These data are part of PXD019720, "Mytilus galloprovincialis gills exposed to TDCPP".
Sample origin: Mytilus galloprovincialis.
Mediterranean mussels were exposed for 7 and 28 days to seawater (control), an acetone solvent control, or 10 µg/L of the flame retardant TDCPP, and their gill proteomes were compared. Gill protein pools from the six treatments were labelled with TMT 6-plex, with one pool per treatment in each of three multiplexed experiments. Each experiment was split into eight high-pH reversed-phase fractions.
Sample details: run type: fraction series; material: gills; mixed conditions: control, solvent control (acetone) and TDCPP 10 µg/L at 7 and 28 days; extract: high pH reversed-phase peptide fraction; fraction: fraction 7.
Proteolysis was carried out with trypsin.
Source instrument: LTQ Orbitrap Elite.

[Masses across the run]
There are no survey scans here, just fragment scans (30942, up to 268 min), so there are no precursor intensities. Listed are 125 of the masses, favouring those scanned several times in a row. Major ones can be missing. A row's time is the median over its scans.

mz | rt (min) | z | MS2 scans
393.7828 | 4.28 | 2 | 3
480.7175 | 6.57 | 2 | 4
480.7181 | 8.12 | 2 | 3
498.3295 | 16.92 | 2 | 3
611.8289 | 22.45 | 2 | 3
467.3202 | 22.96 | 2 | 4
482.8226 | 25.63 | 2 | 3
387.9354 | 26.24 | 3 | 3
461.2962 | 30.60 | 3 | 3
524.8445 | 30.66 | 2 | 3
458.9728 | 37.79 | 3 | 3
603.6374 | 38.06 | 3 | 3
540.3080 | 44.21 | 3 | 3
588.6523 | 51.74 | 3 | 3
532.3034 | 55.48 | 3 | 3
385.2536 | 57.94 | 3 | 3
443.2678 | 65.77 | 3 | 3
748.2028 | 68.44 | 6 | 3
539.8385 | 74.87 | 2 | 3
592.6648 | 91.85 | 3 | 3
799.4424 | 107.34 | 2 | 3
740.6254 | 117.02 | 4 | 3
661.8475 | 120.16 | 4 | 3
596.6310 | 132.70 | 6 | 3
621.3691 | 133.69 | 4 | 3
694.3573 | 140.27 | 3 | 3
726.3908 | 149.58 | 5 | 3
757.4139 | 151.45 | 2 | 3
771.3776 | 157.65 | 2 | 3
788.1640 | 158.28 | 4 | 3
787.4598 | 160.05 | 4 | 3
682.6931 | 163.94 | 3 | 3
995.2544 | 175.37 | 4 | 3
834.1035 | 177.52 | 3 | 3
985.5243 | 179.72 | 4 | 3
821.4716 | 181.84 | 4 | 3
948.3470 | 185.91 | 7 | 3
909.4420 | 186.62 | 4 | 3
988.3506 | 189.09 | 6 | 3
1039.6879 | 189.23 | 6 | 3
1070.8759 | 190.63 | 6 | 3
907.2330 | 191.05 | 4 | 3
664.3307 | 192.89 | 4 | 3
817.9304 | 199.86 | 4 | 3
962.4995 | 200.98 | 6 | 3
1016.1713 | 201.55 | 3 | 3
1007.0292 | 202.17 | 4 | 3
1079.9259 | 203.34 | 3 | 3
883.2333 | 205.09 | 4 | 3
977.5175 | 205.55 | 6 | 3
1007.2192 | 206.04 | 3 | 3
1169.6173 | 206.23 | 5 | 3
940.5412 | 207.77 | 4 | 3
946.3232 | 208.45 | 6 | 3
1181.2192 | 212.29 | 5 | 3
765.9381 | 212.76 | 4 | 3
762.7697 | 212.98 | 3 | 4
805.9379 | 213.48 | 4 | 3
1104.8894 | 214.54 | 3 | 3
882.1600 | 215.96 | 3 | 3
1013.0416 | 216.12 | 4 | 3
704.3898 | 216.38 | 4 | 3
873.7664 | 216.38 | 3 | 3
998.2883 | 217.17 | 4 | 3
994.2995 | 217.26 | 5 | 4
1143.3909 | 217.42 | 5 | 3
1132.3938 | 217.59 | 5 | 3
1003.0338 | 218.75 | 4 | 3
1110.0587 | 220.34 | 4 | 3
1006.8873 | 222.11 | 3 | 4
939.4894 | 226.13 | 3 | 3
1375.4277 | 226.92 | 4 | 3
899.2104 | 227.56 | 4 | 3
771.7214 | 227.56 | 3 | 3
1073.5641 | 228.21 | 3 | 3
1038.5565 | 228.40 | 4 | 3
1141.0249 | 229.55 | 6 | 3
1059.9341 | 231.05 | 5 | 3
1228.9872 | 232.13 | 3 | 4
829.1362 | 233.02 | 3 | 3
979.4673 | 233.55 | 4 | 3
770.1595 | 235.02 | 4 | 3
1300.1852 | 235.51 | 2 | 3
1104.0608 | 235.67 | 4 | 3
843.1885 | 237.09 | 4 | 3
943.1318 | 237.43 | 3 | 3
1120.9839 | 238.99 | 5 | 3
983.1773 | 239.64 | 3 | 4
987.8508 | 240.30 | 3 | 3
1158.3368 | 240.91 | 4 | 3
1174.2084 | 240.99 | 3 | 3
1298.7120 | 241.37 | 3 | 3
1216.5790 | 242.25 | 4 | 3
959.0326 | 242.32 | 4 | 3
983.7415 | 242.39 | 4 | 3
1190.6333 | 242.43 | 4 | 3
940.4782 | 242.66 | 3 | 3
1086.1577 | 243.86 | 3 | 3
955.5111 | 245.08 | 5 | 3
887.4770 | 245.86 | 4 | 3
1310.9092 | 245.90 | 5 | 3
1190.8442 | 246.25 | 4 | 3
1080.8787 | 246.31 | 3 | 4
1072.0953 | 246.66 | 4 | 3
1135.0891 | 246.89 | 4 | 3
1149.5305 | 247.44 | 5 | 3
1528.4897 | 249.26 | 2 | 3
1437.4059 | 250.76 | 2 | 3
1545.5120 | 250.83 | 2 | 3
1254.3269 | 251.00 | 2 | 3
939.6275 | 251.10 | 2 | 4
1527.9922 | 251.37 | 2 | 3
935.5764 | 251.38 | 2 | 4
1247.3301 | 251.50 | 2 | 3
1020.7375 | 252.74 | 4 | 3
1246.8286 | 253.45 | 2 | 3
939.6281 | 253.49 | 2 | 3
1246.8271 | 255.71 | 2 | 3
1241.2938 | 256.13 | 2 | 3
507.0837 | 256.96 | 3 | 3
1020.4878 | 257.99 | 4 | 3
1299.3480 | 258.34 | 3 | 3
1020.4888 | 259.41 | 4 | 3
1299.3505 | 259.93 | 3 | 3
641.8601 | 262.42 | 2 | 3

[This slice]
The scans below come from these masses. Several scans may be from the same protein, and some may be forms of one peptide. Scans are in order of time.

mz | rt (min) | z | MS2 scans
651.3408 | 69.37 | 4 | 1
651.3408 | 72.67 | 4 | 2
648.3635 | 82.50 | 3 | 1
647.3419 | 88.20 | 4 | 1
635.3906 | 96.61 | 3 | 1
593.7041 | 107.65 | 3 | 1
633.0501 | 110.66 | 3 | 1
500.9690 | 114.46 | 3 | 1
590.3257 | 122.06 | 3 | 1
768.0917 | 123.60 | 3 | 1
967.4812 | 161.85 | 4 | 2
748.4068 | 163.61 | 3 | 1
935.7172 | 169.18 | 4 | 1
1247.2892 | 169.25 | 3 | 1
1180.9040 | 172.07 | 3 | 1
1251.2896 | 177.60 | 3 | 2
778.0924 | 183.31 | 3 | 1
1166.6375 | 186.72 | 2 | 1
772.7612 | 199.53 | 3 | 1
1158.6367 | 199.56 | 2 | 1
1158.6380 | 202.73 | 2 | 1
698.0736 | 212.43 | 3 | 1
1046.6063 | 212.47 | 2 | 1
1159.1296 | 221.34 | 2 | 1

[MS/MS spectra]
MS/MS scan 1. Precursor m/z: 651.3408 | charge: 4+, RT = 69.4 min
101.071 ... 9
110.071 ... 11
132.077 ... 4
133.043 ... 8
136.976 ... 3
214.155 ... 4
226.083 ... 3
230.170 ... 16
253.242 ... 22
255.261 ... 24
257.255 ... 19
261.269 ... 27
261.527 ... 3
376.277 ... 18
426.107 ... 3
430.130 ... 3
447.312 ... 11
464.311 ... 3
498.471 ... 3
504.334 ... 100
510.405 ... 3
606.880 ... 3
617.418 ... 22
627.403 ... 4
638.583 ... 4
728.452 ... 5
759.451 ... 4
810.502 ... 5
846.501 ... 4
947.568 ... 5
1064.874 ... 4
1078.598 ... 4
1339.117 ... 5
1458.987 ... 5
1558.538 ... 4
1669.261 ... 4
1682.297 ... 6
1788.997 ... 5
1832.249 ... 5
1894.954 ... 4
Fragment assignments: 376.277: y1+ +K[TMT6plex], 447.312: y2+ +A, 504.334: y3+ +G, 617.418: y4+ +I, 728.452: y5-NH3+, 1078.598: b7-CH4SO+, 101.071: imm Q, 110.071: imm H, 133.043: imm C(cam), 230.170: whole tag
Suggested sequence: [TMT6plex]-MREIVHM[Oxidation]QAGQC[Carbamidomethyl]GNQIGAK[TMT6plex]
Certainty: 70%
Runners-up: [TMT6plex]-M[Oxidation]REIVHMQAGQC[Carbamidomethyl]GNQIGAK[TMT6plex] [20%]
From: a variant or close relative of Tubulin beta chain (MGAL_10B065237, A0A8B6EYF6)

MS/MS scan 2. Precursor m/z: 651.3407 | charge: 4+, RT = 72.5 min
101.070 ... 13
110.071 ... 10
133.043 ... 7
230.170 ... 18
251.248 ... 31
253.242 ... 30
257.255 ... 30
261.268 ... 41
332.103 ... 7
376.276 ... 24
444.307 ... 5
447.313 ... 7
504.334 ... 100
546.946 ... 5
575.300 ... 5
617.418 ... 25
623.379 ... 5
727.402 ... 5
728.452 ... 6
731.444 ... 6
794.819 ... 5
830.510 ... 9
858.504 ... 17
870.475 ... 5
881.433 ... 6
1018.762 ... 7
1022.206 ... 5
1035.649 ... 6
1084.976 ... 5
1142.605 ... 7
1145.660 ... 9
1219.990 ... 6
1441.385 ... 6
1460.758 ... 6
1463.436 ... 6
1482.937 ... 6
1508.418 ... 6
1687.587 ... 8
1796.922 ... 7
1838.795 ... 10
Fragment assignments: 376.276: y1+ +K[TMT6plex], 447.313: y2+ +A, 504.334: y3+ +G, 617.418: y4+ +I, 1460.758: y12+, 858.504: b5+, 1142.605: b7+ +HM[Oxidation], 728.452: y5-NH3+, 830.510: a5+, 332.103: int(C[Carbamidomethyl]GN), 101.070: imm Q, 110.071: imm H, 133.043: imm C(cam), 230.170: whole tag
Suggested sequence: [TMT6plex]-MREIVHM[Oxidation]QAGQC[Carbamidomethyl]GNQIGAK[TMT6plex]
Certainty: 85%
From: a variant or close relative of Tubulin beta chain (MGAL_10B065237, A0A8B6EYF6)

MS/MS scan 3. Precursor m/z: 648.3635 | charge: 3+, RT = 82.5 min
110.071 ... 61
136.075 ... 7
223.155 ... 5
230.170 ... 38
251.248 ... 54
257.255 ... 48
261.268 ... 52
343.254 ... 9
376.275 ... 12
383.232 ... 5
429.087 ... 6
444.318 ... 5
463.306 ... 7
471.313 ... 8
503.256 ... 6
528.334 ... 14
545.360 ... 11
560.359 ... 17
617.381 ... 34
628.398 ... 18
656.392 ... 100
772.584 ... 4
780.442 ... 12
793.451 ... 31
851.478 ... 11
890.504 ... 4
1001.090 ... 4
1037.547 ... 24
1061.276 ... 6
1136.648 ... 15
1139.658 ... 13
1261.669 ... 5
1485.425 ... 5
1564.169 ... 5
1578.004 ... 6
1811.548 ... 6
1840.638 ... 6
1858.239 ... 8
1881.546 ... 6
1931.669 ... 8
Fragment assignments: 376.275: y1+ +K[TMT6plex], 463.306: y2+ +S, 560.359: y3+ +P, 617.381: y4+ +G, 780.442: y5+ +Y, 851.478: y6+ +A, 1037.547: y8+ +GE, 343.254: b1+ +[TMT6plex]-L, 471.313: b2+ +Q, 528.334: b3+ +G, 656.392: b4+ +Q, 793.451: b5+ +H, 223.155: y2-H2O++, 628.398: a4+, 110.071: imm H, 136.075: imm Y, 230.170: whole tag
Suggested sequence: [TMT6plex]-LQGQHIGEAYGPSK[TMT6plex]
Certainty: 99%
From: DRBM domain-containing protein (MGAL_10B036641, A0A8B6D977)

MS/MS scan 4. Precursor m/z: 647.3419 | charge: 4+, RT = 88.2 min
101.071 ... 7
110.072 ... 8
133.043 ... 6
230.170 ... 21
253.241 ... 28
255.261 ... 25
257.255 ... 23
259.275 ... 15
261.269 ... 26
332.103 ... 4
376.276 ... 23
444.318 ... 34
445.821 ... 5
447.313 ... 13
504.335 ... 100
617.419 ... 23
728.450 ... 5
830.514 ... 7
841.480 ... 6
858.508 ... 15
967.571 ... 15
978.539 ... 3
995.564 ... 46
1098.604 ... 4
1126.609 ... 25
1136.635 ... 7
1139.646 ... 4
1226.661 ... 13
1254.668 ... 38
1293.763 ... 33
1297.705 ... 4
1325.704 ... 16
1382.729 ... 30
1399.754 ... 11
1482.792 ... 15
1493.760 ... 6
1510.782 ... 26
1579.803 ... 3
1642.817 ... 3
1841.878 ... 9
Against scan 2, this peptide measures about 16.00 Da lighter. The peaks in common include scan 2's b5+, y1+, y2+, y3+ and y4+. Shifted by that mass: that scan's b7+ to 1126.609.
Fragment assignments: 376.276: y1+ +K[TMT6plex], 447.313: y2+ +A, 504.335: y3+ +G, 617.419: y4+ +I, 858.508: b5+, 995.564: b6+ +H, 1126.609: b7+ +M, 1254.668: b8+ +Q, 1325.704: b9+ +A, 1382.729: b10+ +G, 1510.782: b11+ +Q, 1841.878: b14+ +C[Carbamidomethyl]GN, 728.450: y5-NH3+, 841.480: b5-NH3+, 978.539: b6-NH3+, 1493.760: b11-NH3+, 830.514: a5+, 967.571: a6+, 1297.705: a9+, 1482.792: a11+, 332.103: int(C[Carbamidomethyl]GN), 101.071: imm Q, 110.072: imm H, 133.043: imm C(cam), 230.170: whole tag
Suggested sequence: [TMT6plex]-MREIVHMQAGQC[Carbamidomethyl]GNQIGAK[TMT6plex]
Certainty: 99%
From: a variant or close relative of Tubulin beta chain (MGAL_10B065237, A0A8B6EYF6)

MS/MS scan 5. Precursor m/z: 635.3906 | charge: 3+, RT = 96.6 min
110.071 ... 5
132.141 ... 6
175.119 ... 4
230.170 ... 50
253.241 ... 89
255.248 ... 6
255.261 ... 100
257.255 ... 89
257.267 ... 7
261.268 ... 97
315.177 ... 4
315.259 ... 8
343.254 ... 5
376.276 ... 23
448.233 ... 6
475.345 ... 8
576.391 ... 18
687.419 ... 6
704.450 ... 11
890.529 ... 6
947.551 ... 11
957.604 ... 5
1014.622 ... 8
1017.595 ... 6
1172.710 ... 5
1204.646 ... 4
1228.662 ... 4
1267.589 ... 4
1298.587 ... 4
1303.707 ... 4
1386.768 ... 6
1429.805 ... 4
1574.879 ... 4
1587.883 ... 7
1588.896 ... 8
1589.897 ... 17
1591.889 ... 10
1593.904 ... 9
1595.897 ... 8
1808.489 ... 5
Fragment assignments: 376.276: y1+ +K[TMT6plex], 475.345: y2+ +V, 576.391: y3+ +T, 704.450: y4+ +Q, 890.529: y5+ +W, 947.551: y6+ +G, 1204.646: y8+ +QE, 343.254: b1+ +[TMT6plex]-I, 957.604: b4+ +K[TMT6plex]QE, 1014.622: b5+ +G, 1429.805: b8+ +WQT, 687.419: y4-NH3+, 315.259: a1+, 230.170: whole tag
Suggested sequence: [TMT6plex]-IK[TMT6plex]QEGWQTVK[TMT6plex]
Certainty: 99%
From: Vitellogenin domain-containing protein (MGAL_10B068583, A0A8B6DJL7)

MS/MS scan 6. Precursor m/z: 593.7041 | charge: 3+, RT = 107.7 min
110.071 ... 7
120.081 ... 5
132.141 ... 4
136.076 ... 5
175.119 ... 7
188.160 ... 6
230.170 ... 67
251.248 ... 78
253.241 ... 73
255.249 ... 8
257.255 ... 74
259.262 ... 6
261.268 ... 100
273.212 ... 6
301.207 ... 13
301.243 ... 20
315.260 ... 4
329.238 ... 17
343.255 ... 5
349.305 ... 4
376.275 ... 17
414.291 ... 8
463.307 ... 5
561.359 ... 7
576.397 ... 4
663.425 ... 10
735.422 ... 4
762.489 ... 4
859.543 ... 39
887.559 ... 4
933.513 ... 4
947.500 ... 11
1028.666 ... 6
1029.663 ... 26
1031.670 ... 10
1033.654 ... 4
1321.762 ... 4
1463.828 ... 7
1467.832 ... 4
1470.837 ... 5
Fragment assignments: 376.275: y1+ +K[TMT6plex], 301.207: b1+ +[TMT6plex]-A, 414.291: b2+ +L, 561.359: b3+ +F, 735.422: b5+ +SS, 947.500: b7+ +PD, 273.212: a1+, 120.081: imm F, 230.170: whole tag
Suggested sequence: [TMT6plex]-ALFSSPDVK[TMT6plex]K[TMT6plex]
Certainty: 90%
From: DRBM domain-containing protein (MGAL_10B036641, A0A8B6D977)

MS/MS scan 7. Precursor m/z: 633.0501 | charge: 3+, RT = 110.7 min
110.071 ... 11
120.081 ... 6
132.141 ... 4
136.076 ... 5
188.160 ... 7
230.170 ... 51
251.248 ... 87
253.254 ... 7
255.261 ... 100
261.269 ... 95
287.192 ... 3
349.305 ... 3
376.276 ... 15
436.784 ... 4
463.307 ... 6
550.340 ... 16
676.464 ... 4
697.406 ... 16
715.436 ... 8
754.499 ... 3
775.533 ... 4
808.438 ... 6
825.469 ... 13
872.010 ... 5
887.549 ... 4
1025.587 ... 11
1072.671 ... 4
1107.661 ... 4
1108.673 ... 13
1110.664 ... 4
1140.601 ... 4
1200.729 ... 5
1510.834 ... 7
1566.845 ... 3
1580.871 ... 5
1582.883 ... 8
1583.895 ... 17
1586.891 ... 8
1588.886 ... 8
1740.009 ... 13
Fragment assignments: 376.276: y1+ +K[TMT6plex], 463.307: y2+ +S, 550.340: y3+ +S, 697.406: y4+ +F, 825.469: y5+ +Q, 1025.587: y7+ +SL, 1140.601: y8+ +D, 287.192: b1+ +[TMT6plex]-G, 436.784: b4++ +LK[TMT6plex]D, 1072.671: b6+ +SL, 1200.729: b7+ +Q, 808.438: y5-NH3+, 120.081: imm F, 230.170: whole tag
Suggested sequence: [TMT6plex]-GLK[TMT6plex]DSLQFSSK[TMT6plex]
Certainty: 99%
From: Vitellogenin domain-containing protein (MGAL_10B068583, A0A8B6DJL7)

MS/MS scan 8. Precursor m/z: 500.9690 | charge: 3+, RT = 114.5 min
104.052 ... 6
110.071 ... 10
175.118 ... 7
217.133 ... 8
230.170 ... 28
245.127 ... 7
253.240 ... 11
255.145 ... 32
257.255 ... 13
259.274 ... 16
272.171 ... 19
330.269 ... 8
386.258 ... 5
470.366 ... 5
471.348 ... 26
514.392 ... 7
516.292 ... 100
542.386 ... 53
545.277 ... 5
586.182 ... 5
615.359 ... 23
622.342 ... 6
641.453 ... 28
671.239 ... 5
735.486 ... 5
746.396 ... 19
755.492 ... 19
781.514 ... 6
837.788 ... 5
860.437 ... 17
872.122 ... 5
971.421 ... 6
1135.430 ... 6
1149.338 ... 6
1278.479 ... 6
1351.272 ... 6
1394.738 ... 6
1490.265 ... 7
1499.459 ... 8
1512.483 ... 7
Fragment assignments: 175.118: y1+ +R, 272.171: y2+ +P, 516.292: y4+ +PF, 615.359: y5+ +V, 746.396: y6+ +M, 860.437: y7+ +N, 471.348: b2+ +K[TMT6plex]L, 542.386: b3+ +A, 641.453: b4+ +V, 755.492: b5+ +N, 255.145: y2-NH3+, 330.269: a1+, 514.392: a3+, 217.133: int(PF-CO), 245.127: int(PF), 104.052: imm M, 230.170: whole tag
Suggested sequence: K[TMT6plex]LAVNMVPFPR
Certainty: 50%
Runners-up: K[TMT6plex]IAVNMVPFPR [50%]
From: Tubulin beta chain (MGAL_10B065237, A0A8B6EYF6)

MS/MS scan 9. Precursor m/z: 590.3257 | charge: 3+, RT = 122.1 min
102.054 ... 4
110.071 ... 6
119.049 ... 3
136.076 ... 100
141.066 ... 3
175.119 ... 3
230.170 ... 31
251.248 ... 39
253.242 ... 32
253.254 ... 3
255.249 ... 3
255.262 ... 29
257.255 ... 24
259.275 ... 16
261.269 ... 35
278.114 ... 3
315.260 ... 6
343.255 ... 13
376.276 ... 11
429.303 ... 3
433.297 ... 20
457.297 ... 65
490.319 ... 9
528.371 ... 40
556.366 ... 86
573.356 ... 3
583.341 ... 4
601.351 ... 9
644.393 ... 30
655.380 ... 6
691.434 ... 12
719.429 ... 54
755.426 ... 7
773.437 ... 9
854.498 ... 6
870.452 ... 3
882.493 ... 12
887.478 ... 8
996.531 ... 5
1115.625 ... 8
Fragment assignments: 376.276: y1+ +K[TMT6plex], 433.297: y2+ +G, 490.319: y3+ +G, 573.356: y4+ +T[Dehydrated], 644.393: y5+ +A, 773.437: y6+ +E, 887.478: y7+ +N, 343.255: b1+ +[TMT6plex]-I, 457.297: b2+ +N, 556.366: b3+ +V, 719.429: b4+ +Y, 882.493: b5+ +Y, 996.531: b6+ +N, 755.426: y6-H2O+, 870.452: y7-NH3+, 315.260: a1+, 429.303: a2+, 528.371: a3+, 691.434: a4+, 854.498: a5+, 141.066: int(T[Dehydrated]G), 278.114: int(YN), 102.054: imm E, 136.076: imm Y, 230.170: whole tag
Suggested sequence: [TMT6plex]-INVYYNEAT[Dehydrated]GGK[TMT6plex]
Certainty: 90%
From: Tubulin beta chain (MGAL_10B065237, A0A8B6EYF6)

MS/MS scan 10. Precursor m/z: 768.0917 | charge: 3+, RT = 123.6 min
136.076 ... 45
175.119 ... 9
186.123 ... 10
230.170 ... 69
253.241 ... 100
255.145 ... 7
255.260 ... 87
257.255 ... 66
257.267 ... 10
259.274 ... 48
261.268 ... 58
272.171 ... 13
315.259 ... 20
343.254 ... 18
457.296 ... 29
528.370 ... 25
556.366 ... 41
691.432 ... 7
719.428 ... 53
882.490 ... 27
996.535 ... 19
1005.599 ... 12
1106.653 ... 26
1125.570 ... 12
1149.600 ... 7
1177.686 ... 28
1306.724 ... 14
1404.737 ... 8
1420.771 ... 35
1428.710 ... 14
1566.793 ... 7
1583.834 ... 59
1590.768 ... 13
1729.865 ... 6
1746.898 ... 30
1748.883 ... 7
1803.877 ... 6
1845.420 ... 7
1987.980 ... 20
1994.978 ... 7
Against scan 9, the neutral mass is about 533.30 Da heavier. The peaks in common include scan 9's b1+, b2+, b3+, b4+, b5+ and b6+. Shifted by that mass: that scan's y4+ to 1106.653 (y8+ here), y5+ to 1177.686 (y9+ here), y6+ to 1306.724 (y10+ here), y7+ to 1420.771 (y11+ here).
Fragment assignments: 175.119: y1+ +R, 272.171: y2+ +P, 186.123: y3++ +V, 1005.599: y7+, 1106.653: y8+ +T, 1177.686: y9+ +A, 1306.724: y10+ +E, 1420.771: y11+ +N, 1583.834: y12+ +Y, 1746.898: y13+ +Y, 343.254: b1+ +[TMT6plex]-I, 457.296: b2+ +N, 556.366: b3+ +V, 719.428: b4+ +Y, 882.490: b5+ +Y, 996.535: b6+ +N, 1125.570: b7+ +E, 255.145: y2-NH3+, 1729.865: y13-NH3+, 315.259: a1+, 528.370: a3+, 691.432: a4+, 136.076: imm Y, 230.170: whole tag
Suggested sequence: [TMT6plex]-INVYYNEATGGK[TMT6plex]YVPR
Certainty: 99%
From: Tubulin beta chain (MGAL_10B065237, A0A8B6EYF6)

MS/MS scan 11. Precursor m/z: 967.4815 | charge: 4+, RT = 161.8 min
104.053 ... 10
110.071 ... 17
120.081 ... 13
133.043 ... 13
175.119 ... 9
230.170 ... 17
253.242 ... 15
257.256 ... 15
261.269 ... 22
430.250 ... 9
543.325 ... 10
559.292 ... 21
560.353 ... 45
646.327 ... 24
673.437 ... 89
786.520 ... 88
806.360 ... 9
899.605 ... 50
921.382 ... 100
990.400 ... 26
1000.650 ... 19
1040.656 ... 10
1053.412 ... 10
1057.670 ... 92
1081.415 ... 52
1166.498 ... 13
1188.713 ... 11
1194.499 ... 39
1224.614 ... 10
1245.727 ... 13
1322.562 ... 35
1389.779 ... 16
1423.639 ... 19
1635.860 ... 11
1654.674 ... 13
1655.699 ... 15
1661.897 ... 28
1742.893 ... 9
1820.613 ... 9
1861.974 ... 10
Fragment assignments: 430.250: b2+ +[TMT6plex]-EA, 559.292: b3+ +E, 646.327: b4+ +S, 806.360: b5+ +C[Carbamidomethyl], 921.382: b6+ +D, 1081.415: b7+ +C[Carbamidomethyl], 1194.499: b8+ +L, 1322.562: b9+ +Q, 1166.498: a8+, 104.053: imm M, 110.071: imm H, 120.081: imm F, 133.043: imm C(cam), 230.170: whole tag
Suggested sequence: [TMT6plex]-EAESC[Carbamidomethyl]DC[Carbamidomethyl]LQGFQLTHSLGGGTGAGMGTLLISK[TMT6plex]I
Certainty: 90%
From: a variant or close relative of Tubulin beta chain (MGAL_10B065237, A0A8B6EYF6)

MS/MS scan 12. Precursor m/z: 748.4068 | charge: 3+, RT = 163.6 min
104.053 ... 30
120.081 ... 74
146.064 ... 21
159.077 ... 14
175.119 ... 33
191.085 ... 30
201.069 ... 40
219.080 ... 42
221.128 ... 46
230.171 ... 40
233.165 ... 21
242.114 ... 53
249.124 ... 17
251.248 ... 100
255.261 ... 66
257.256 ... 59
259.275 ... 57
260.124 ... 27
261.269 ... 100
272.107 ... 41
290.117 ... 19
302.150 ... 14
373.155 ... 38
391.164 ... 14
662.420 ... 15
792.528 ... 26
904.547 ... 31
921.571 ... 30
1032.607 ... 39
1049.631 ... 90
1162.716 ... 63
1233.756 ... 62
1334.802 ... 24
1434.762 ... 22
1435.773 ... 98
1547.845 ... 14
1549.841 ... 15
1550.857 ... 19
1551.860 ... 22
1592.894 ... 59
Fragment assignments: 175.119: y1+ +R, 792.528: y4+ +LFK[TMT6plex], 921.571: y5+ +E, 1049.631: y6+ +Q, 1162.716: y7+ +I, 1233.756: y8+ +A, 1334.802: y9+ +T, 1592.894: y12+ +GNS, 219.080: b2+ +MS, 290.117: b3+ +A, 391.164: b4+ +T, 662.420: y3-NH3+, 904.547: y5-NH3+, 1032.607: y6-NH3+, 201.069: b2-H2O+, 272.107: b3-H2O+, 373.155: b4-H2O+, 191.085: a2+, 159.077: int(SA), 221.128: int(TF-CO), 242.114: int(SAT-H2O), 249.124: int(TF), 260.124: int(SAT), 104.053: imm M, 120.081: imm F, 230.171: whole tag
Suggested sequence: MSATFIGNSTAIQELFK[TMT6plex]R
Certainty: 50%
Runners-up: MSATFIGNSTAIQEIFK[TMT6plex]R [50%]
From: Tubulin beta chain (MGAL_10B065237, A0A8B6EYF6)

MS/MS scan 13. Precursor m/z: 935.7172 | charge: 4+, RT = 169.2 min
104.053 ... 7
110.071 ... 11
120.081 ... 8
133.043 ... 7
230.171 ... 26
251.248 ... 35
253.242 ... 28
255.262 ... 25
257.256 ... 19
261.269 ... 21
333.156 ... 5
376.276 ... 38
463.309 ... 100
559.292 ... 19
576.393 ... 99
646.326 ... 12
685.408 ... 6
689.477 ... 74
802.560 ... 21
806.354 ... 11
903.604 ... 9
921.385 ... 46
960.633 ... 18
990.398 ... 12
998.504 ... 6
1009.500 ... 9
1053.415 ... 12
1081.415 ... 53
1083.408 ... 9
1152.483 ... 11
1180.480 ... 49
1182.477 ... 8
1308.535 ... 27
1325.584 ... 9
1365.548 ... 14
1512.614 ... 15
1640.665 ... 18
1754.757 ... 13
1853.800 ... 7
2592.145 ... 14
Fragment assignments: 376.276: y1+ +K[TMT6plex], 463.309: y2+ +S, 576.393: y3+ +I, 689.477: y4+ +L, 802.560: y5+ +L, 903.604: y6+ +T, 960.633: y7+ +G, 559.292: b3+ +[TMT6plex]-EAE, 646.326: b4+ +S, 806.354: b5+ +C[Carbamidomethyl], 921.385: b6+ +D, 1081.415: b7+ +C[Carbamidomethyl], 1180.480: b8+ +V, 1308.535: b9+ +Q, 1365.548: b10+ +G, 1512.614: b11+ +F, 1640.665: b12+ +Q, 2592.145: b23+, 1053.415: a7+, 1152.483: a8+, 333.156: int(QGF), 104.053: imm M, 110.071: imm H, 120.081: imm F, 133.043: imm C(cam), 230.171: whole tag
Suggested sequence: [TMT6plex]-EAESC[Carbamidomethyl]DC[Carbamidomethyl]VQGFQLTHSLGGGTGAGMGTLLISK[TMT6plex]
Certainty: 99%
From: a variant or close relative of Tubulin beta chain (MGAL_10B065237, A0A8B6EYF6)

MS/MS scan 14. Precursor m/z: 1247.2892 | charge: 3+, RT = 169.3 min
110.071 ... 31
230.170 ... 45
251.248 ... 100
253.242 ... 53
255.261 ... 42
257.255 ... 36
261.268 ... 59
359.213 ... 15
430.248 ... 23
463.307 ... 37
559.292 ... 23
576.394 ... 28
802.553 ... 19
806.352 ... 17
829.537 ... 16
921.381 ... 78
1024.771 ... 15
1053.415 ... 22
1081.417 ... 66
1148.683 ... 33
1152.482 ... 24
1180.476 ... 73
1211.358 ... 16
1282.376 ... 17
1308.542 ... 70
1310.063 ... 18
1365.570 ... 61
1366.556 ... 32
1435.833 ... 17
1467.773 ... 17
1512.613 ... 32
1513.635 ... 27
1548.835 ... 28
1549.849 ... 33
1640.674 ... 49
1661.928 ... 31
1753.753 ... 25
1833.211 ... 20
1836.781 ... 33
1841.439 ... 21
The same neutral mass as scan 13, in a different charge state and at about the same time. Recurring here: that scan's b8+, b9+, b10+, b11+, b12+, y2+, y3+ and y5+.
Fragment assignments: 463.307: y2+ +SK[TMT6plex], 576.394: y3+ +I, 802.553: y5+ +LL, 1148.683: y9+, 1548.835: y15+, 1661.928: y16+ +L, 1467.773: y27++, 359.213: b1+ +[TMT6plex]-E, 430.248: b2+ +A, 559.292: b3+ +E, 806.352: b5+ +SC[Carbamidomethyl], 921.381: b6+ +D, 1081.417: b7+ +C[Carbamidomethyl], 1180.476: b8+ +V, 1308.542: b9+ +Q, 1365.570: b10+ +G, 1512.613: b11+ +F, 1640.674: b12+ +Q, 1753.753: b13+ +L, 1836.781: b14-H2O+, 1053.415: a7+, 1152.482: a8+, 110.071: imm H, 230.170: whole tag, 1549.849: y15+ M+1
Suggested sequence: [TMT6plex]-EAESC[Carbamidomethyl]DC[Carbamidomethyl]VQGFQLTHSLGGGTGAGMGTLLISK[TMT6plex]
Certainty: 99%
From: a variant or close relative of Tubulin beta chain (MGAL_10B065237, A0A8B6EYF6)

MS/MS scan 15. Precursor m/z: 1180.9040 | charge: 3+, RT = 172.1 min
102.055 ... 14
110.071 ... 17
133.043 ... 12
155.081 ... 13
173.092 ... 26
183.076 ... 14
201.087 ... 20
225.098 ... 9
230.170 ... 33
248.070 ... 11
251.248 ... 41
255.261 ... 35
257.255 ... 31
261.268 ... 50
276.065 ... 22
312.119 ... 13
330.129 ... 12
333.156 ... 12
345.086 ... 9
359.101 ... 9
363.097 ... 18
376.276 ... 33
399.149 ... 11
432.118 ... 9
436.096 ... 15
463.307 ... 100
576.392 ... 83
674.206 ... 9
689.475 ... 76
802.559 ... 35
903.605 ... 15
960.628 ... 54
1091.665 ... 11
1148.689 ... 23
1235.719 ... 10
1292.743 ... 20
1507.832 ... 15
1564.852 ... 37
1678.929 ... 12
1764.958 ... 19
Fragment assignments: 376.276: y1+ +K[TMT6plex], 463.307: y2+ +S, 576.392: y3+ +I, 689.475: y4+ +L, 802.559: y5+ +L, 903.605: y6+ +T, 960.628: y7+ +G, 1091.665: y8+ +M, 1148.689: y9+ +G, 1235.719: y10+ +S, 1292.743: y11+ +G, 1507.832: y14+ +GGT, 1564.852: y15+ +G, 1764.958: y17+ +SL, 201.087: b2+ +EA, 330.129: b3+ +E, 183.076: b2-H2O+, 312.119: b3-H2O+, 399.149: b4-H2O+, 674.206: b6-H2O+, 102.055: a1+, 173.092: a2+, 225.098: int(HS), 248.070: int(SC[Carbamidomethyl]), 276.065: int(C[Carbamidomethyl]D), 333.156: int(QGF), 345.086: int(SC[Carbamidomethyl]D-H2O), 363.097: int(SC[Carbamidomethyl]D), 436.096: int(C[Carbamidomethyl]DC[Carbamidomethyl]), 110.071: imm H, 133.043: imm C(cam), 230.170: whole tag
Suggested sequence: EAESC[Carbamidomethyl]DC[Carbamidomethyl]LQGFQLTHSLGGGTGSGMGTLLISK[TMT6plex]
Certainty: 99%
From: Tubulin beta chain (MGAL_10B065237, A0A8B6EYF6)

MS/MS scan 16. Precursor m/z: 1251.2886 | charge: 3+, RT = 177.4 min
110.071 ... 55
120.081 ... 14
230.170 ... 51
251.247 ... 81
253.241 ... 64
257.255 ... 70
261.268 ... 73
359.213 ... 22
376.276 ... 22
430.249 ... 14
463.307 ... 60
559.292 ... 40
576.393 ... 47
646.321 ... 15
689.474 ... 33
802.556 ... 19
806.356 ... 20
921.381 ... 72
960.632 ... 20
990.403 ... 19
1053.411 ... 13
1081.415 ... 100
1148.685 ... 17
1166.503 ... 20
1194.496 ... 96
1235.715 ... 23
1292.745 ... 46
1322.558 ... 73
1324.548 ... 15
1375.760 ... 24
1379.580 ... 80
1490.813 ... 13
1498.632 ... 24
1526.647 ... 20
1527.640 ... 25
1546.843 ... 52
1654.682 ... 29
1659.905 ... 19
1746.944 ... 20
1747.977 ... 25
Relative to scan 15, this peptide measures about 211.15 Da heavier. The peaks in common include scan 15's y2+, y3+, y4+, y5+, y7+, y9+, y10+ and y11+.
Fragment assignments: 376.276: y1+ +K[TMT6plex], 463.307: y2+ +S, 576.393: y3+ +I, 689.474: y4+ +L, 802.556: y5+ +L, 960.632: y7+ +GT, 1148.685: y9+ +GM, 1235.715: y10+ +S, 1292.745: y11+ +G, 1375.760: y12+ +T[Dehydrated], 1546.843: y15+ +GGG, 1659.905: y16+ +L, 1746.944: y17+ +S, 359.213: b1+ +[TMT6plex]-E, 430.249: b2+ +A, 559.292: b3+ +E, 646.321: b4+ +S, 806.356: b5+ +C[Carbamidomethyl], 921.381: b6+ +D, 1081.415: b7+ +C[Carbamidomethyl], 1194.496: b8+ +L, 1322.558: b9+ +Q, 1379.580: b10+ +G, 1526.647: b11+ +F, 1654.682: b12+ +Q, 1053.411: a7+, 1166.503: a8+, 110.071: imm H, 120.081: imm F, 230.170: whole tag, 1527.640: b11+ M+1
Suggested sequence: [TMT6plex]-EAESC[Carbamidomethyl]DC[Carbamidomethyl]LQGFQLTHSLGGGT[Dehydrated]GSGMGTLLISK[TMT6plex]
Certainty: 70%
Runners-up: [TMT6plex]-EAESC[Carbamidomethyl]DC[Carbamidomethyl]LQGFQLTHS[Dehydrated]LGGGTGSGMGTLLISK[TMT6plex] [10%]
From: Tubulin beta chain (MGAL_10B065237, A0A8B6EYF6), if the peptide is right

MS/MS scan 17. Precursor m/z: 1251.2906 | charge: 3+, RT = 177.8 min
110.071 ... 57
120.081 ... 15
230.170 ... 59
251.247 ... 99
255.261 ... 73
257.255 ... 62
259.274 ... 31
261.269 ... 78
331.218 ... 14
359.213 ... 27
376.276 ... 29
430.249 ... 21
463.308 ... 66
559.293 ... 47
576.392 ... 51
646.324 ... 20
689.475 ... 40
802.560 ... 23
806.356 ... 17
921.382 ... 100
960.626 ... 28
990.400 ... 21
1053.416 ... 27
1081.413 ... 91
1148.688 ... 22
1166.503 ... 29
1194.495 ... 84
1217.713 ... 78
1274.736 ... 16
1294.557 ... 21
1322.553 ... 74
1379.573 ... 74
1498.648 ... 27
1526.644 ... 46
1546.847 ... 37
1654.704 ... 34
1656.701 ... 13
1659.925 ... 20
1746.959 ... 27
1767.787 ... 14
Relative to scan 15, the neutral mass is about 211.16 Da heavier. Shared peaks include that scan's y1+, y2+, y3+, y4+, y5+, y7+ and y9+.
Fragment assignments: 376.276: y1+ +K[TMT6plex], 463.308: y2+ +S, 576.392: y3+ +I, 689.475: y4+ +L, 802.560: y5+ +L, 960.626: y7+ +GT, 1148.688: y9+ +GM, 1217.713: y10+ +S[Dehydrated], 1274.736: y11+ +G, 1546.847: y15+, 1659.925: y16+ +L, 1746.959: y17+ +S, 359.213: b1+ +[TMT6plex]-E, 430.249: b2+ +A, 559.293: b3+ +E, 646.324: b4+ +S, 806.356: b5+ +C[Carbamidomethyl], 921.382: b6+ +D, 1081.413: b7+ +C[Carbamidomethyl], 1194.495: b8+ +L, 1322.553: b9+ +Q, 1379.573: b10+ +G, 1526.644: b11+ +F, 1654.704: b12+ +Q, 1767.787: b13+ +L, 331.218: a1+, 1053.416: a7+, 1166.503: a8+, 1294.557: a9+, 1498.648: a11+, 110.071: imm H, 120.081: imm F, 230.170: whole tag
Suggested sequence: [TMT6plex]-EAESC[Carbamidomethyl]DC[Carbamidomethyl]LQGFQLTHSLGGGTGS[Dehydrated]GMGTLLISK[TMT6plex]
Certainty: 90%
From: Tubulin beta chain (MGAL_10B065237, A0A8B6EYF6)

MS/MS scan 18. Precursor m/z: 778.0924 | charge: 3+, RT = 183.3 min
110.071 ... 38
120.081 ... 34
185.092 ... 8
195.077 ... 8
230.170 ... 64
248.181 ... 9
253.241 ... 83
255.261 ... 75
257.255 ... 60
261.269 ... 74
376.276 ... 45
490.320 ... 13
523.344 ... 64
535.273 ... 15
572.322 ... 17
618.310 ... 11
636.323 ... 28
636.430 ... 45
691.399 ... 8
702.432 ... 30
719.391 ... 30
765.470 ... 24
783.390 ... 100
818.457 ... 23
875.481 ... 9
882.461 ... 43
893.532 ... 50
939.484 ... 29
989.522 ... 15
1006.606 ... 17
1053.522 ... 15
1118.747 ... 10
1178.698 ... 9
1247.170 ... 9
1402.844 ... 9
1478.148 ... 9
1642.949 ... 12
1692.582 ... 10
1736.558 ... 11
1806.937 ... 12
Fragment assignments: 376.276: y1+ +K[TMT6plex], 523.344: y2+ +F, 636.430: y3+ +L, 765.470: y4+ +E, 893.532: y5+ +Q, 1006.606: y6+ +I, 1178.698: y8+ +TA, 535.273: b3+ +[TMT6plex]-M[Oxidation]SA, 636.323: b4+ +T, 783.390: b5+ +F, 882.461: b6+ +V, 939.484: b7+ +G, 1053.522: b8+ +N, 572.322: b4-CH4SO+, 618.310: b4-H2O+, 719.391: b5-CH4SO+, 818.457: b6-CH4SO+, 875.481: b7-CH4SO+, 989.522: b8-CH4SO+, 120.081: imm F, 230.170: whole tag
Suggested sequence: [TMT6plex]-M[Oxidation]SATFVGNTTAIQELFK[TMT6plex]
Certainty: 99%
From: a variant or close relative of Tubulin beta chain (MGAL_10B065237, A0A8B6EYF6)

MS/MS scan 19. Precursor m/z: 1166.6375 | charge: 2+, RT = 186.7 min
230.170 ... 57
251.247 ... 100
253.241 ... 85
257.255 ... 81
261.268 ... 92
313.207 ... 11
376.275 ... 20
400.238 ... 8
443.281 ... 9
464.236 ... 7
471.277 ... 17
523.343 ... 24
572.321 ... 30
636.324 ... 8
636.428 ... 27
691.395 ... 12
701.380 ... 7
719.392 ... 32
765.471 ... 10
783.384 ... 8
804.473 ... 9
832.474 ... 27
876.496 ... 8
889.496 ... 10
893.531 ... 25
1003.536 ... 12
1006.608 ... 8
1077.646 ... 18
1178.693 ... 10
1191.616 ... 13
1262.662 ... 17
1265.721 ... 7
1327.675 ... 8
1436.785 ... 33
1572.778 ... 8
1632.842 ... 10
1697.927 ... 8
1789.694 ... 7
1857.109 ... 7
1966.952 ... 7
Fragment assignments: 376.275: y1+ +K[TMT6plex], 523.343: y2+ +F, 636.428: y3+ +I, 765.471: y4+ +E, 893.531: y5+ +Q, 1006.608: y6+ +I, 1077.646: y7+ +A, 1178.693: y8+ +T, 1265.721: y9+ +S, 1436.785: y11+ +GN, 464.236: b2+ +[TMT6plex]-M[Oxidation]S, 636.324: b4+ +AT, 783.384: b5+ +F, 876.496: y5-NH3+, 400.238: b2-CH4SO+, 471.277: b3-CH4SO+, 572.321: b4-CH4SO+, 719.392: b5-CH4SO+, 832.474: b6-CH4SO+, 889.496: b7-CH4SO+, 1003.536: b8-CH4SO+, 1191.616: b10-CH4SO+, 1632.842: b14-CH4SO+, 230.170: whole tag
Suggested sequence: [TMT6plex]-M[Oxidation]SATFIGNSTAIQEIFK[TMT6plex]
Certainty: 50%
Runners-up: [TMT6plex]-M[Oxidation]SATFIGNSTAIQELFK[TMT6plex] [50%]
From: Tubulin beta chain (MGAL_10B065237, A0A8B6EYF6)

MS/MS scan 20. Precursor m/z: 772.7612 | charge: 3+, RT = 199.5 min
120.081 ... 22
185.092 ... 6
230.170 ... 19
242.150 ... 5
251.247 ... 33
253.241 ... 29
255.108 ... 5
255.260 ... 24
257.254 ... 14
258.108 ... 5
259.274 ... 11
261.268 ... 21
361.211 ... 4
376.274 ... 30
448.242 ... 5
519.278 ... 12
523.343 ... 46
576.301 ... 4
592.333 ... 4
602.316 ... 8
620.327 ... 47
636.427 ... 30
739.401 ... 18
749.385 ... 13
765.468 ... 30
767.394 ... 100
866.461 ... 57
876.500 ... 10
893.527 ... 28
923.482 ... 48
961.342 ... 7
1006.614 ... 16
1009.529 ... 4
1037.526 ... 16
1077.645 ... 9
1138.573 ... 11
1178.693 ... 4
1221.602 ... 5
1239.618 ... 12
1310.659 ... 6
Relative to scan 18, the neutral mass is about 15.99 Da lighter. Recurring here: that scan's y1+, y2+, y3+, y4+, y5+, y6+ and y8+. Shifted by that mass: scan 18's b3+ to 519.278, b4+ to 620.327, b5+ to 767.394, b6+ to 866.461, b7+ to 923.482.
Fragment assignments: 376.274: y1+ +K[TMT6plex], 523.343: y2+ +F, 636.427: y3+ +L, 765.468: y4+ +E, 893.527: y5+ +Q, 1006.614: y6+ +I, 1077.645: y7+ +A, 1178.693: y8+ +T, 361.211: b1+ +[TMT6plex]-M, 448.242: b2+ +S, 519.278: b3+ +A, 620.327: b4+ +T, 767.394: b5+ +F, 866.461: b6+ +V, 923.482: b7+ +G, 1037.526: b8+ +N, 1138.573: b9+ +T, 1239.618: b10+ +T, 1310.659: b11+ +A, 876.500: y5-NH3+, 602.316: b4-H2O+, 749.385: b5-H2O+, 1221.602: b10-H2O+, 592.333: a4+, 739.401: a5+, 1009.529: a8+, 242.150: int(IQ), 258.108: int(QE), 120.081: imm F, 230.170: whole tag
Suggested sequence: [TMT6plex]-MSATFVGNTTAIQELFK[TMT6plex]
Certainty: 99%
From: a variant or close relative of Tubulin beta chain (MGAL_10B065237, A0A8B6EYF6)

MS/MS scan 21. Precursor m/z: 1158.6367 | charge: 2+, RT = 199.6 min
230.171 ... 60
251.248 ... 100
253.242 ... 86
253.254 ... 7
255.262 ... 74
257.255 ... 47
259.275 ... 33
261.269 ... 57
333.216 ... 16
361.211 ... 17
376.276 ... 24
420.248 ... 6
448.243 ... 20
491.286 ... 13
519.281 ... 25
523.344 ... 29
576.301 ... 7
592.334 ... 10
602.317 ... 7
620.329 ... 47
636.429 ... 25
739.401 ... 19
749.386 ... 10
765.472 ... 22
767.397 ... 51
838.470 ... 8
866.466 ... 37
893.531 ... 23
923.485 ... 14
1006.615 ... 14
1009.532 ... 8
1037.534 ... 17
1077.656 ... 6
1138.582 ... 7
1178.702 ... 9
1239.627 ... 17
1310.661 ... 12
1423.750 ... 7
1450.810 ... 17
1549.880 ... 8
The same neutral mass as scan 20, in a different charge state and at about the same time. Shared peaks include scan 20's y1+, y2+, y3+, y4+, y5+, y6+, y7+ and y8+.
Fragment assignments: 376.276: y1+ +K[TMT6plex], 523.344: y2+ +F, 636.429: y3+ +L, 765.472: y4+ +E, 893.531: y5+ +Q, 1006.615: y6+ +I, 1077.656: y7+ +A, 1178.702: y8+ +T, 1450.810: y11+ +GNT, 1549.880: y12+ +V, 361.211: b1+ +[TMT6plex]-M, 448.243: b2+ +S, 519.281: b3+ +A, 620.329: b4+ +T, 767.397: b5+ +F, 866.466: b6+ +V, 923.485: b7+ +G, 1037.534: b8+ +N, 1138.582: b9+ +T, 1239.627: b10+ +T, 1310.661: b11+ +A, 1423.750: b12+ +I, 602.317: b4-H2O+, 749.386: b5-H2O+, 333.216: a1+, 420.248: a2+, 491.286: a3+, 592.334: a4+, 739.401: a5+, 838.470: a6+, 1009.532: a8+, 230.171: whole tag
Suggested sequence: [TMT6plex]-MSATFVGNTTAIQELFK[TMT6plex]
Certainty: 99%
From: a variant or close relative of Tubulin beta chain (MGAL_10B065237, A0A8B6EYF6)

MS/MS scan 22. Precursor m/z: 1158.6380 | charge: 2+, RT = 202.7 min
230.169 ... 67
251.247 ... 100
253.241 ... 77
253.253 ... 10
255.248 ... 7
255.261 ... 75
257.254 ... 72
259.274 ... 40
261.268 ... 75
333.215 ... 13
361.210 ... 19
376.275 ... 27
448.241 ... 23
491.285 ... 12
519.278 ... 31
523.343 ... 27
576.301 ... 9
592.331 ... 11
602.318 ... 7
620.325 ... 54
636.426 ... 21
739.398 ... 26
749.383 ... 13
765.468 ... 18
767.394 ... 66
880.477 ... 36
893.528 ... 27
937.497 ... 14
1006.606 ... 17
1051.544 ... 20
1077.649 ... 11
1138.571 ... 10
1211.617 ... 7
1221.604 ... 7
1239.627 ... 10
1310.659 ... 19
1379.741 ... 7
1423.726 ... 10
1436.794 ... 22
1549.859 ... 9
Fragment assignments: 376.275: y1+ +K[TMT6plex], 523.343: y2+ +F, 636.426: y3+ +L, 765.468: y4+ +E, 893.528: y5+ +Q, 1006.606: y6+ +I, 1077.649: y7+ +A, 1436.794: y11+, 361.210: b1+ +[TMT6plex]-M, 448.241: b2+ +S, 519.278: b3+ +A, 620.325: b4+ +T, 767.394: b5+ +F, 880.477: b6+ +I, 937.497: b7+ +G, 1051.544: b8+ +N, 1138.571: b9+ +S, 1239.627: b10+ +T, 1310.659: b11+ +A, 602.318: b4-H2O+, 749.383: b5-H2O+, 1221.604: b10-H2O+, 333.215: a1+, 491.285: a3+, 592.331: a4+, 739.398: a5+, 230.169: whole tag
Suggested sequence: [TMT6plex]-MSATFIGNSTAIQELFK[TMT6plex]
Certainty: 50%
Runners-up: [TMT6plex]-MSATFIGNSTAIQEIFK[TMT6plex] [50%]
From: Tubulin beta chain (MGAL_10B065237, A0A8B6EYF6)

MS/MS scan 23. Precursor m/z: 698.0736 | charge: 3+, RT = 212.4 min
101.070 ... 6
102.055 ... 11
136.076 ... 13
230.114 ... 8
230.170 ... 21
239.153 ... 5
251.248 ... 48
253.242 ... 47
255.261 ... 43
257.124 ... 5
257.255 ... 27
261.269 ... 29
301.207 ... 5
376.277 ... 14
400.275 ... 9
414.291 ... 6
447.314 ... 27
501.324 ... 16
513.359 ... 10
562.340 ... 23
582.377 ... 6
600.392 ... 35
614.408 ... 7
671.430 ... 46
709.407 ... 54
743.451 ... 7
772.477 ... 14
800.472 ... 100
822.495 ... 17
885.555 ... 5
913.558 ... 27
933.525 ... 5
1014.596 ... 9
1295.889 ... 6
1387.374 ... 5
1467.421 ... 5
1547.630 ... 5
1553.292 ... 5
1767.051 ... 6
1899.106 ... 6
Fragment assignments: 376.277: y1+ +K[TMT6plex], 447.314: y2+ +A, 562.340: y3+ +D, 709.407: y4+ +F, 822.495: y5+ +I, 301.207: b1+ +[TMT6plex]-A, 414.291: b2+ +L, 501.324: b3+ +S, 600.392: b4+ +V, 671.430: b5+ +A, 800.472: b6+ +E, 913.558: b7+ +L, 1014.596: b8+ +T, 933.525: y6-NH3+, 582.377: b4-H2O+, 772.477: a6+, 885.555: a7+, 230.114: int(TQ), 257.124: int(QQ), 101.070: imm Q, 102.055: imm E, 230.170: whole tag
Suggested sequence: [TMT6plex]-ALSVAELTQQIFDAK[TMT6plex]
Certainty: 99%
From: a variant or close relative of Tubulin beta chain (MGAL_10B065237, A0A8B6EYF6)

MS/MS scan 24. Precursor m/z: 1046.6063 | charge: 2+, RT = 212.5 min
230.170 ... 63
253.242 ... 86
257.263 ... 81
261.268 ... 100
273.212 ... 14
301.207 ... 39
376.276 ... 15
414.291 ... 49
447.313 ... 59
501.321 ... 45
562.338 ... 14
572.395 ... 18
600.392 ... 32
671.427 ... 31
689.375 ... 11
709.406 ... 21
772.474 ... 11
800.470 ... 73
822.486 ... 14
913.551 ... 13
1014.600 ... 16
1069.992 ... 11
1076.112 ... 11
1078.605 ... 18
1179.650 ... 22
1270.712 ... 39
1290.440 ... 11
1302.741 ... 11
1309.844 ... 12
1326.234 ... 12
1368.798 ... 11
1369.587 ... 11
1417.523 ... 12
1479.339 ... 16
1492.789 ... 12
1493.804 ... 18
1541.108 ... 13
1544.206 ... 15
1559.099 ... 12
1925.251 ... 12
The same neutral mass as scan 23, at another charge and at about the same time. Recurring here: that scan's b6+, b7+, b8+, y1+, y2+, y3+, y4+ and y5+.
Fragment assignments: 376.276: y1+ +K[TMT6plex], 447.313: y2+ +A, 562.338: y3+ +D, 709.406: y4+ +F, 822.486: y5+ +I, 1078.605: y7+ +QQ, 1179.650: y8+ +T, 301.207: b1+ +[TMT6plex]-A, 414.291: b2+ +L, 501.321: b3+ +S, 600.392: b4+ +V, 671.427: b5+ +A, 800.470: b6+ +E, 913.551: b7+ +L, 1014.600: b8+ +T, 1270.712: b10+ +QQ, 273.212: a1+, 572.395: a4+, 772.474: a6+, 230.170: whole tag
Suggested sequence: [TMT6plex]-ALSVAELTQQIFDAK[TMT6plex]
Certainty: 99%
From: a variant or close relative of Tubulin beta chain (MGAL_10B065237, A0A8B6EYF6)

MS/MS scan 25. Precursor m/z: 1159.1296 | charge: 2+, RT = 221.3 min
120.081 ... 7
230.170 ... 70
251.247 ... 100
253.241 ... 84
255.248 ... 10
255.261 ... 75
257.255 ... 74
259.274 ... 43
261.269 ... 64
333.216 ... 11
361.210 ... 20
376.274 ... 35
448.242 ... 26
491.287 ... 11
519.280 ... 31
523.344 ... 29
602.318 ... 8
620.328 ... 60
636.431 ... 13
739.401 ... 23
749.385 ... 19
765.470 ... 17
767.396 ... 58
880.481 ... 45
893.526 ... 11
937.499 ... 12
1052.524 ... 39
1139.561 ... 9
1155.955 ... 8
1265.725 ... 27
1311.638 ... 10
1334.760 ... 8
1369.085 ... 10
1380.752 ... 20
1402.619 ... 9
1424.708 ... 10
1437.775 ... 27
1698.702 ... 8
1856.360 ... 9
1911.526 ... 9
Fragment assignments: 376.274: y1+ +K[TMT6plex], 523.344: y2+ +F, 636.431: y3+ +L, 765.470: y4+ +E, 893.526: y5+ +Q, 1265.725: y9+, 1380.752: y10+ +N[Deamidated], 1437.775: y11+ +G, 361.210: b1+ +[TMT6plex]-M, 448.242: b2+ +S, 519.280: b3+ +A, 620.328: b4+ +T, 767.396: b5+ +F, 880.481: b6+ +I, 937.499: b7+ +G, 1052.524: b8+ +N[Deamidated], 1139.561: b9+ +S, 1311.638: b11+ +TA, 602.318: b4-H2O+, 749.385: b5-H2O+, 333.216: a1+, 491.287: a3+, 739.401: a5+, 120.081: imm F, 230.170: whole tag
Suggested sequence: [TMT6plex]-MSATFIGN[Deamidated]STAIQELFK[TMT6plex]
Certainty: 50%
Runners-up: [TMT6plex]-MSATFIGN[Deamidated]STAIQEIFK[TMT6plex] [50%]
From: Tubulin beta chain (MGAL_10B065237, A0A8B6EYF6)

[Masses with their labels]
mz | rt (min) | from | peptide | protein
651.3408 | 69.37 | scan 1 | [TMT6plex]-MREIVHM[Oxidation]QAGQC[Carbamidomethyl]GNQIGAK[TMT6plex] (site uncertain) | a variant or close relative of Tubulin beta chain (A0A8B6EYF6)
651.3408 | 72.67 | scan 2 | [TMT6plex]-MREIVHM[Oxidation]QAGQC[Carbamidomethyl]GNQIGAK[TMT6plex] | a variant or close relative of Tubulin beta chain (A0A8B6EYF6)
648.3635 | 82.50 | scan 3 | [TMT6plex]-LQGQHIGEAYGPSK[TMT6plex] | DRBM domain-containing protein (A0A8B6D977)
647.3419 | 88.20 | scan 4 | [TMT6plex]-MREIVHMQAGQC[Carbamidomethyl]GNQIGAK[TMT6plex] | a variant or close relative of Tubulin beta chain (A0A8B6EYF6)
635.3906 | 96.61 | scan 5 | [TMT6plex]-IK[TMT6plex]QEGWQTVK[TMT6plex] | Vitellogenin domain-containing protein (A0A8B6DJL7)
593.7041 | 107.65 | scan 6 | [TMT6plex]-ALFSSPDVK[TMT6plex]K[TMT6plex] | DRBM domain-containing protein (A0A8B6D977)
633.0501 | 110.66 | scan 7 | [TMT6plex]-GLK[TMT6plex]DSLQFSSK[TMT6plex] | Vitellogenin domain-containing protein (A0A8B6DJL7)
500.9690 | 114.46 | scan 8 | K[TMT6plex]LAVNMVPFPR (I or L uncertain) | Tubulin beta chain (A0A8B6EYF6)
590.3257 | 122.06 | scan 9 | [TMT6plex]-INVYYNEAT[Dehydrated]GGK[TMT6plex] | Tubulin beta chain (A0A8B6EYF6)
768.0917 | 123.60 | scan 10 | [TMT6plex]-INVYYNEATGGK[TMT6plex]YVPR | Tubulin beta chain (A0A8B6EYF6)
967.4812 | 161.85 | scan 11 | [TMT6plex]-EAESC[Carbamidomethyl]DC[Carbamidomethyl]LQGFQLTHSLGGGTGAGMGTLLISK[TMT6plex]I | a variant or close relative of Tubulin beta chain (A0A8B6EYF6)
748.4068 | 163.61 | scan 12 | MSATFIGNSTAIQELFK[TMT6plex]R (I or L uncertain) | Tubulin beta chain (A0A8B6EYF6)
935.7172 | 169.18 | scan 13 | [TMT6plex]-EAESC[Carbamidomethyl]DC[Carbamidomethyl]VQGFQLTHSLGGGTGAGMGTLLISK[TMT6plex] | a variant or close relative of Tubulin beta chain (A0A8B6EYF6)
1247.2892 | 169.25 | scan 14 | [TMT6plex]-EAESC[Carbamidomethyl]DC[Carbamidomethyl]VQGFQLTHSLGGGTGAGMGTLLISK[TMT6plex] | a variant or close relative of Tubulin beta chain (A0A8B6EYF6)
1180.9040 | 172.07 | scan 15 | EAESC[Carbamidomethyl]DC[Carbamidomethyl]LQGFQLTHSLGGGTGSGMGTLLISK[TMT6plex] | Tubulin beta chain (A0A8B6EYF6)
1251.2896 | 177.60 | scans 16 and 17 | [TMT6plex]-EAESC[Carbamidomethyl]DC[Carbamidomethyl]LQGFQLTHSLGGGTGS[Dehydrated]GMGTLLISK[TMT6plex] | Tubulin beta chain (A0A8B6EYF6)
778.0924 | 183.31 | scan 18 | [TMT6plex]-M[Oxidation]SATFVGNTTAIQELFK[TMT6plex] | a variant or close relative of Tubulin beta chain (A0A8B6EYF6)
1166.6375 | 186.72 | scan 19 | [TMT6plex]-M[Oxidation]SATFIGNSTAIQEIFK[TMT6plex] (I or L uncertain) | Tubulin beta chain (A0A8B6EYF6)
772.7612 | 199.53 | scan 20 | [TMT6plex]-MSATFVGNTTAIQELFK[TMT6plex] | a variant or close relative of Tubulin beta chain (A0A8B6EYF6)
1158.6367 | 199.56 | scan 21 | [TMT6plex]-MSATFVGNTTAIQELFK[TMT6plex] | a variant or close relative of Tubulin beta chain (A0A8B6EYF6)
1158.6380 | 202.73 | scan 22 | [TMT6plex]-MSATFIGNSTAIQELFK[TMT6plex] (I or L uncertain) | Tubulin beta chain (A0A8B6EYF6)
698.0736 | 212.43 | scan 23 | [TMT6plex]-ALSVAELTQQIFDAK[TMT6plex] | a variant or close relative of Tubulin beta chain (A0A8B6EYF6)
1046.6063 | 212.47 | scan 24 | [TMT6plex]-ALSVAELTQQIFDAK[TMT6plex] | a variant or close relative of Tubulin beta chain (A0A8B6EYF6)
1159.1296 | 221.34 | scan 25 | [TMT6plex]-MSATFIGN[Deamidated]STAIQELFK[TMT6plex] (I or L uncertain) | Tubulin beta chain (A0A8B6EYF6)

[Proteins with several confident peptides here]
- Scans 1, 2, 4, 8, 9, 10, 11, 12, 13, 14, 15, 17, 18, 19, 20, 21, 22, 23, 24 and 25: 12 peptides of Tubulin beta chain (MGAL_10B065237, A0A8B6EYF6) or of its close relatives. Scan 16 may belong here too.
- Scans 3 and 6: 2 peptides of DRBM domain-containing protein (MGAL_10B036641, A0A8B6D977). These scans cover residues 600-609 and 808-821 of its 1063 residues.
- Scans 5 and 7: 2 peptides of Vitellogenin domain-containing protein (MGAL_10B068583, A0A8B6DJL7). These scans cover residues 56-65 and 1143-1153 of its 2009 residues.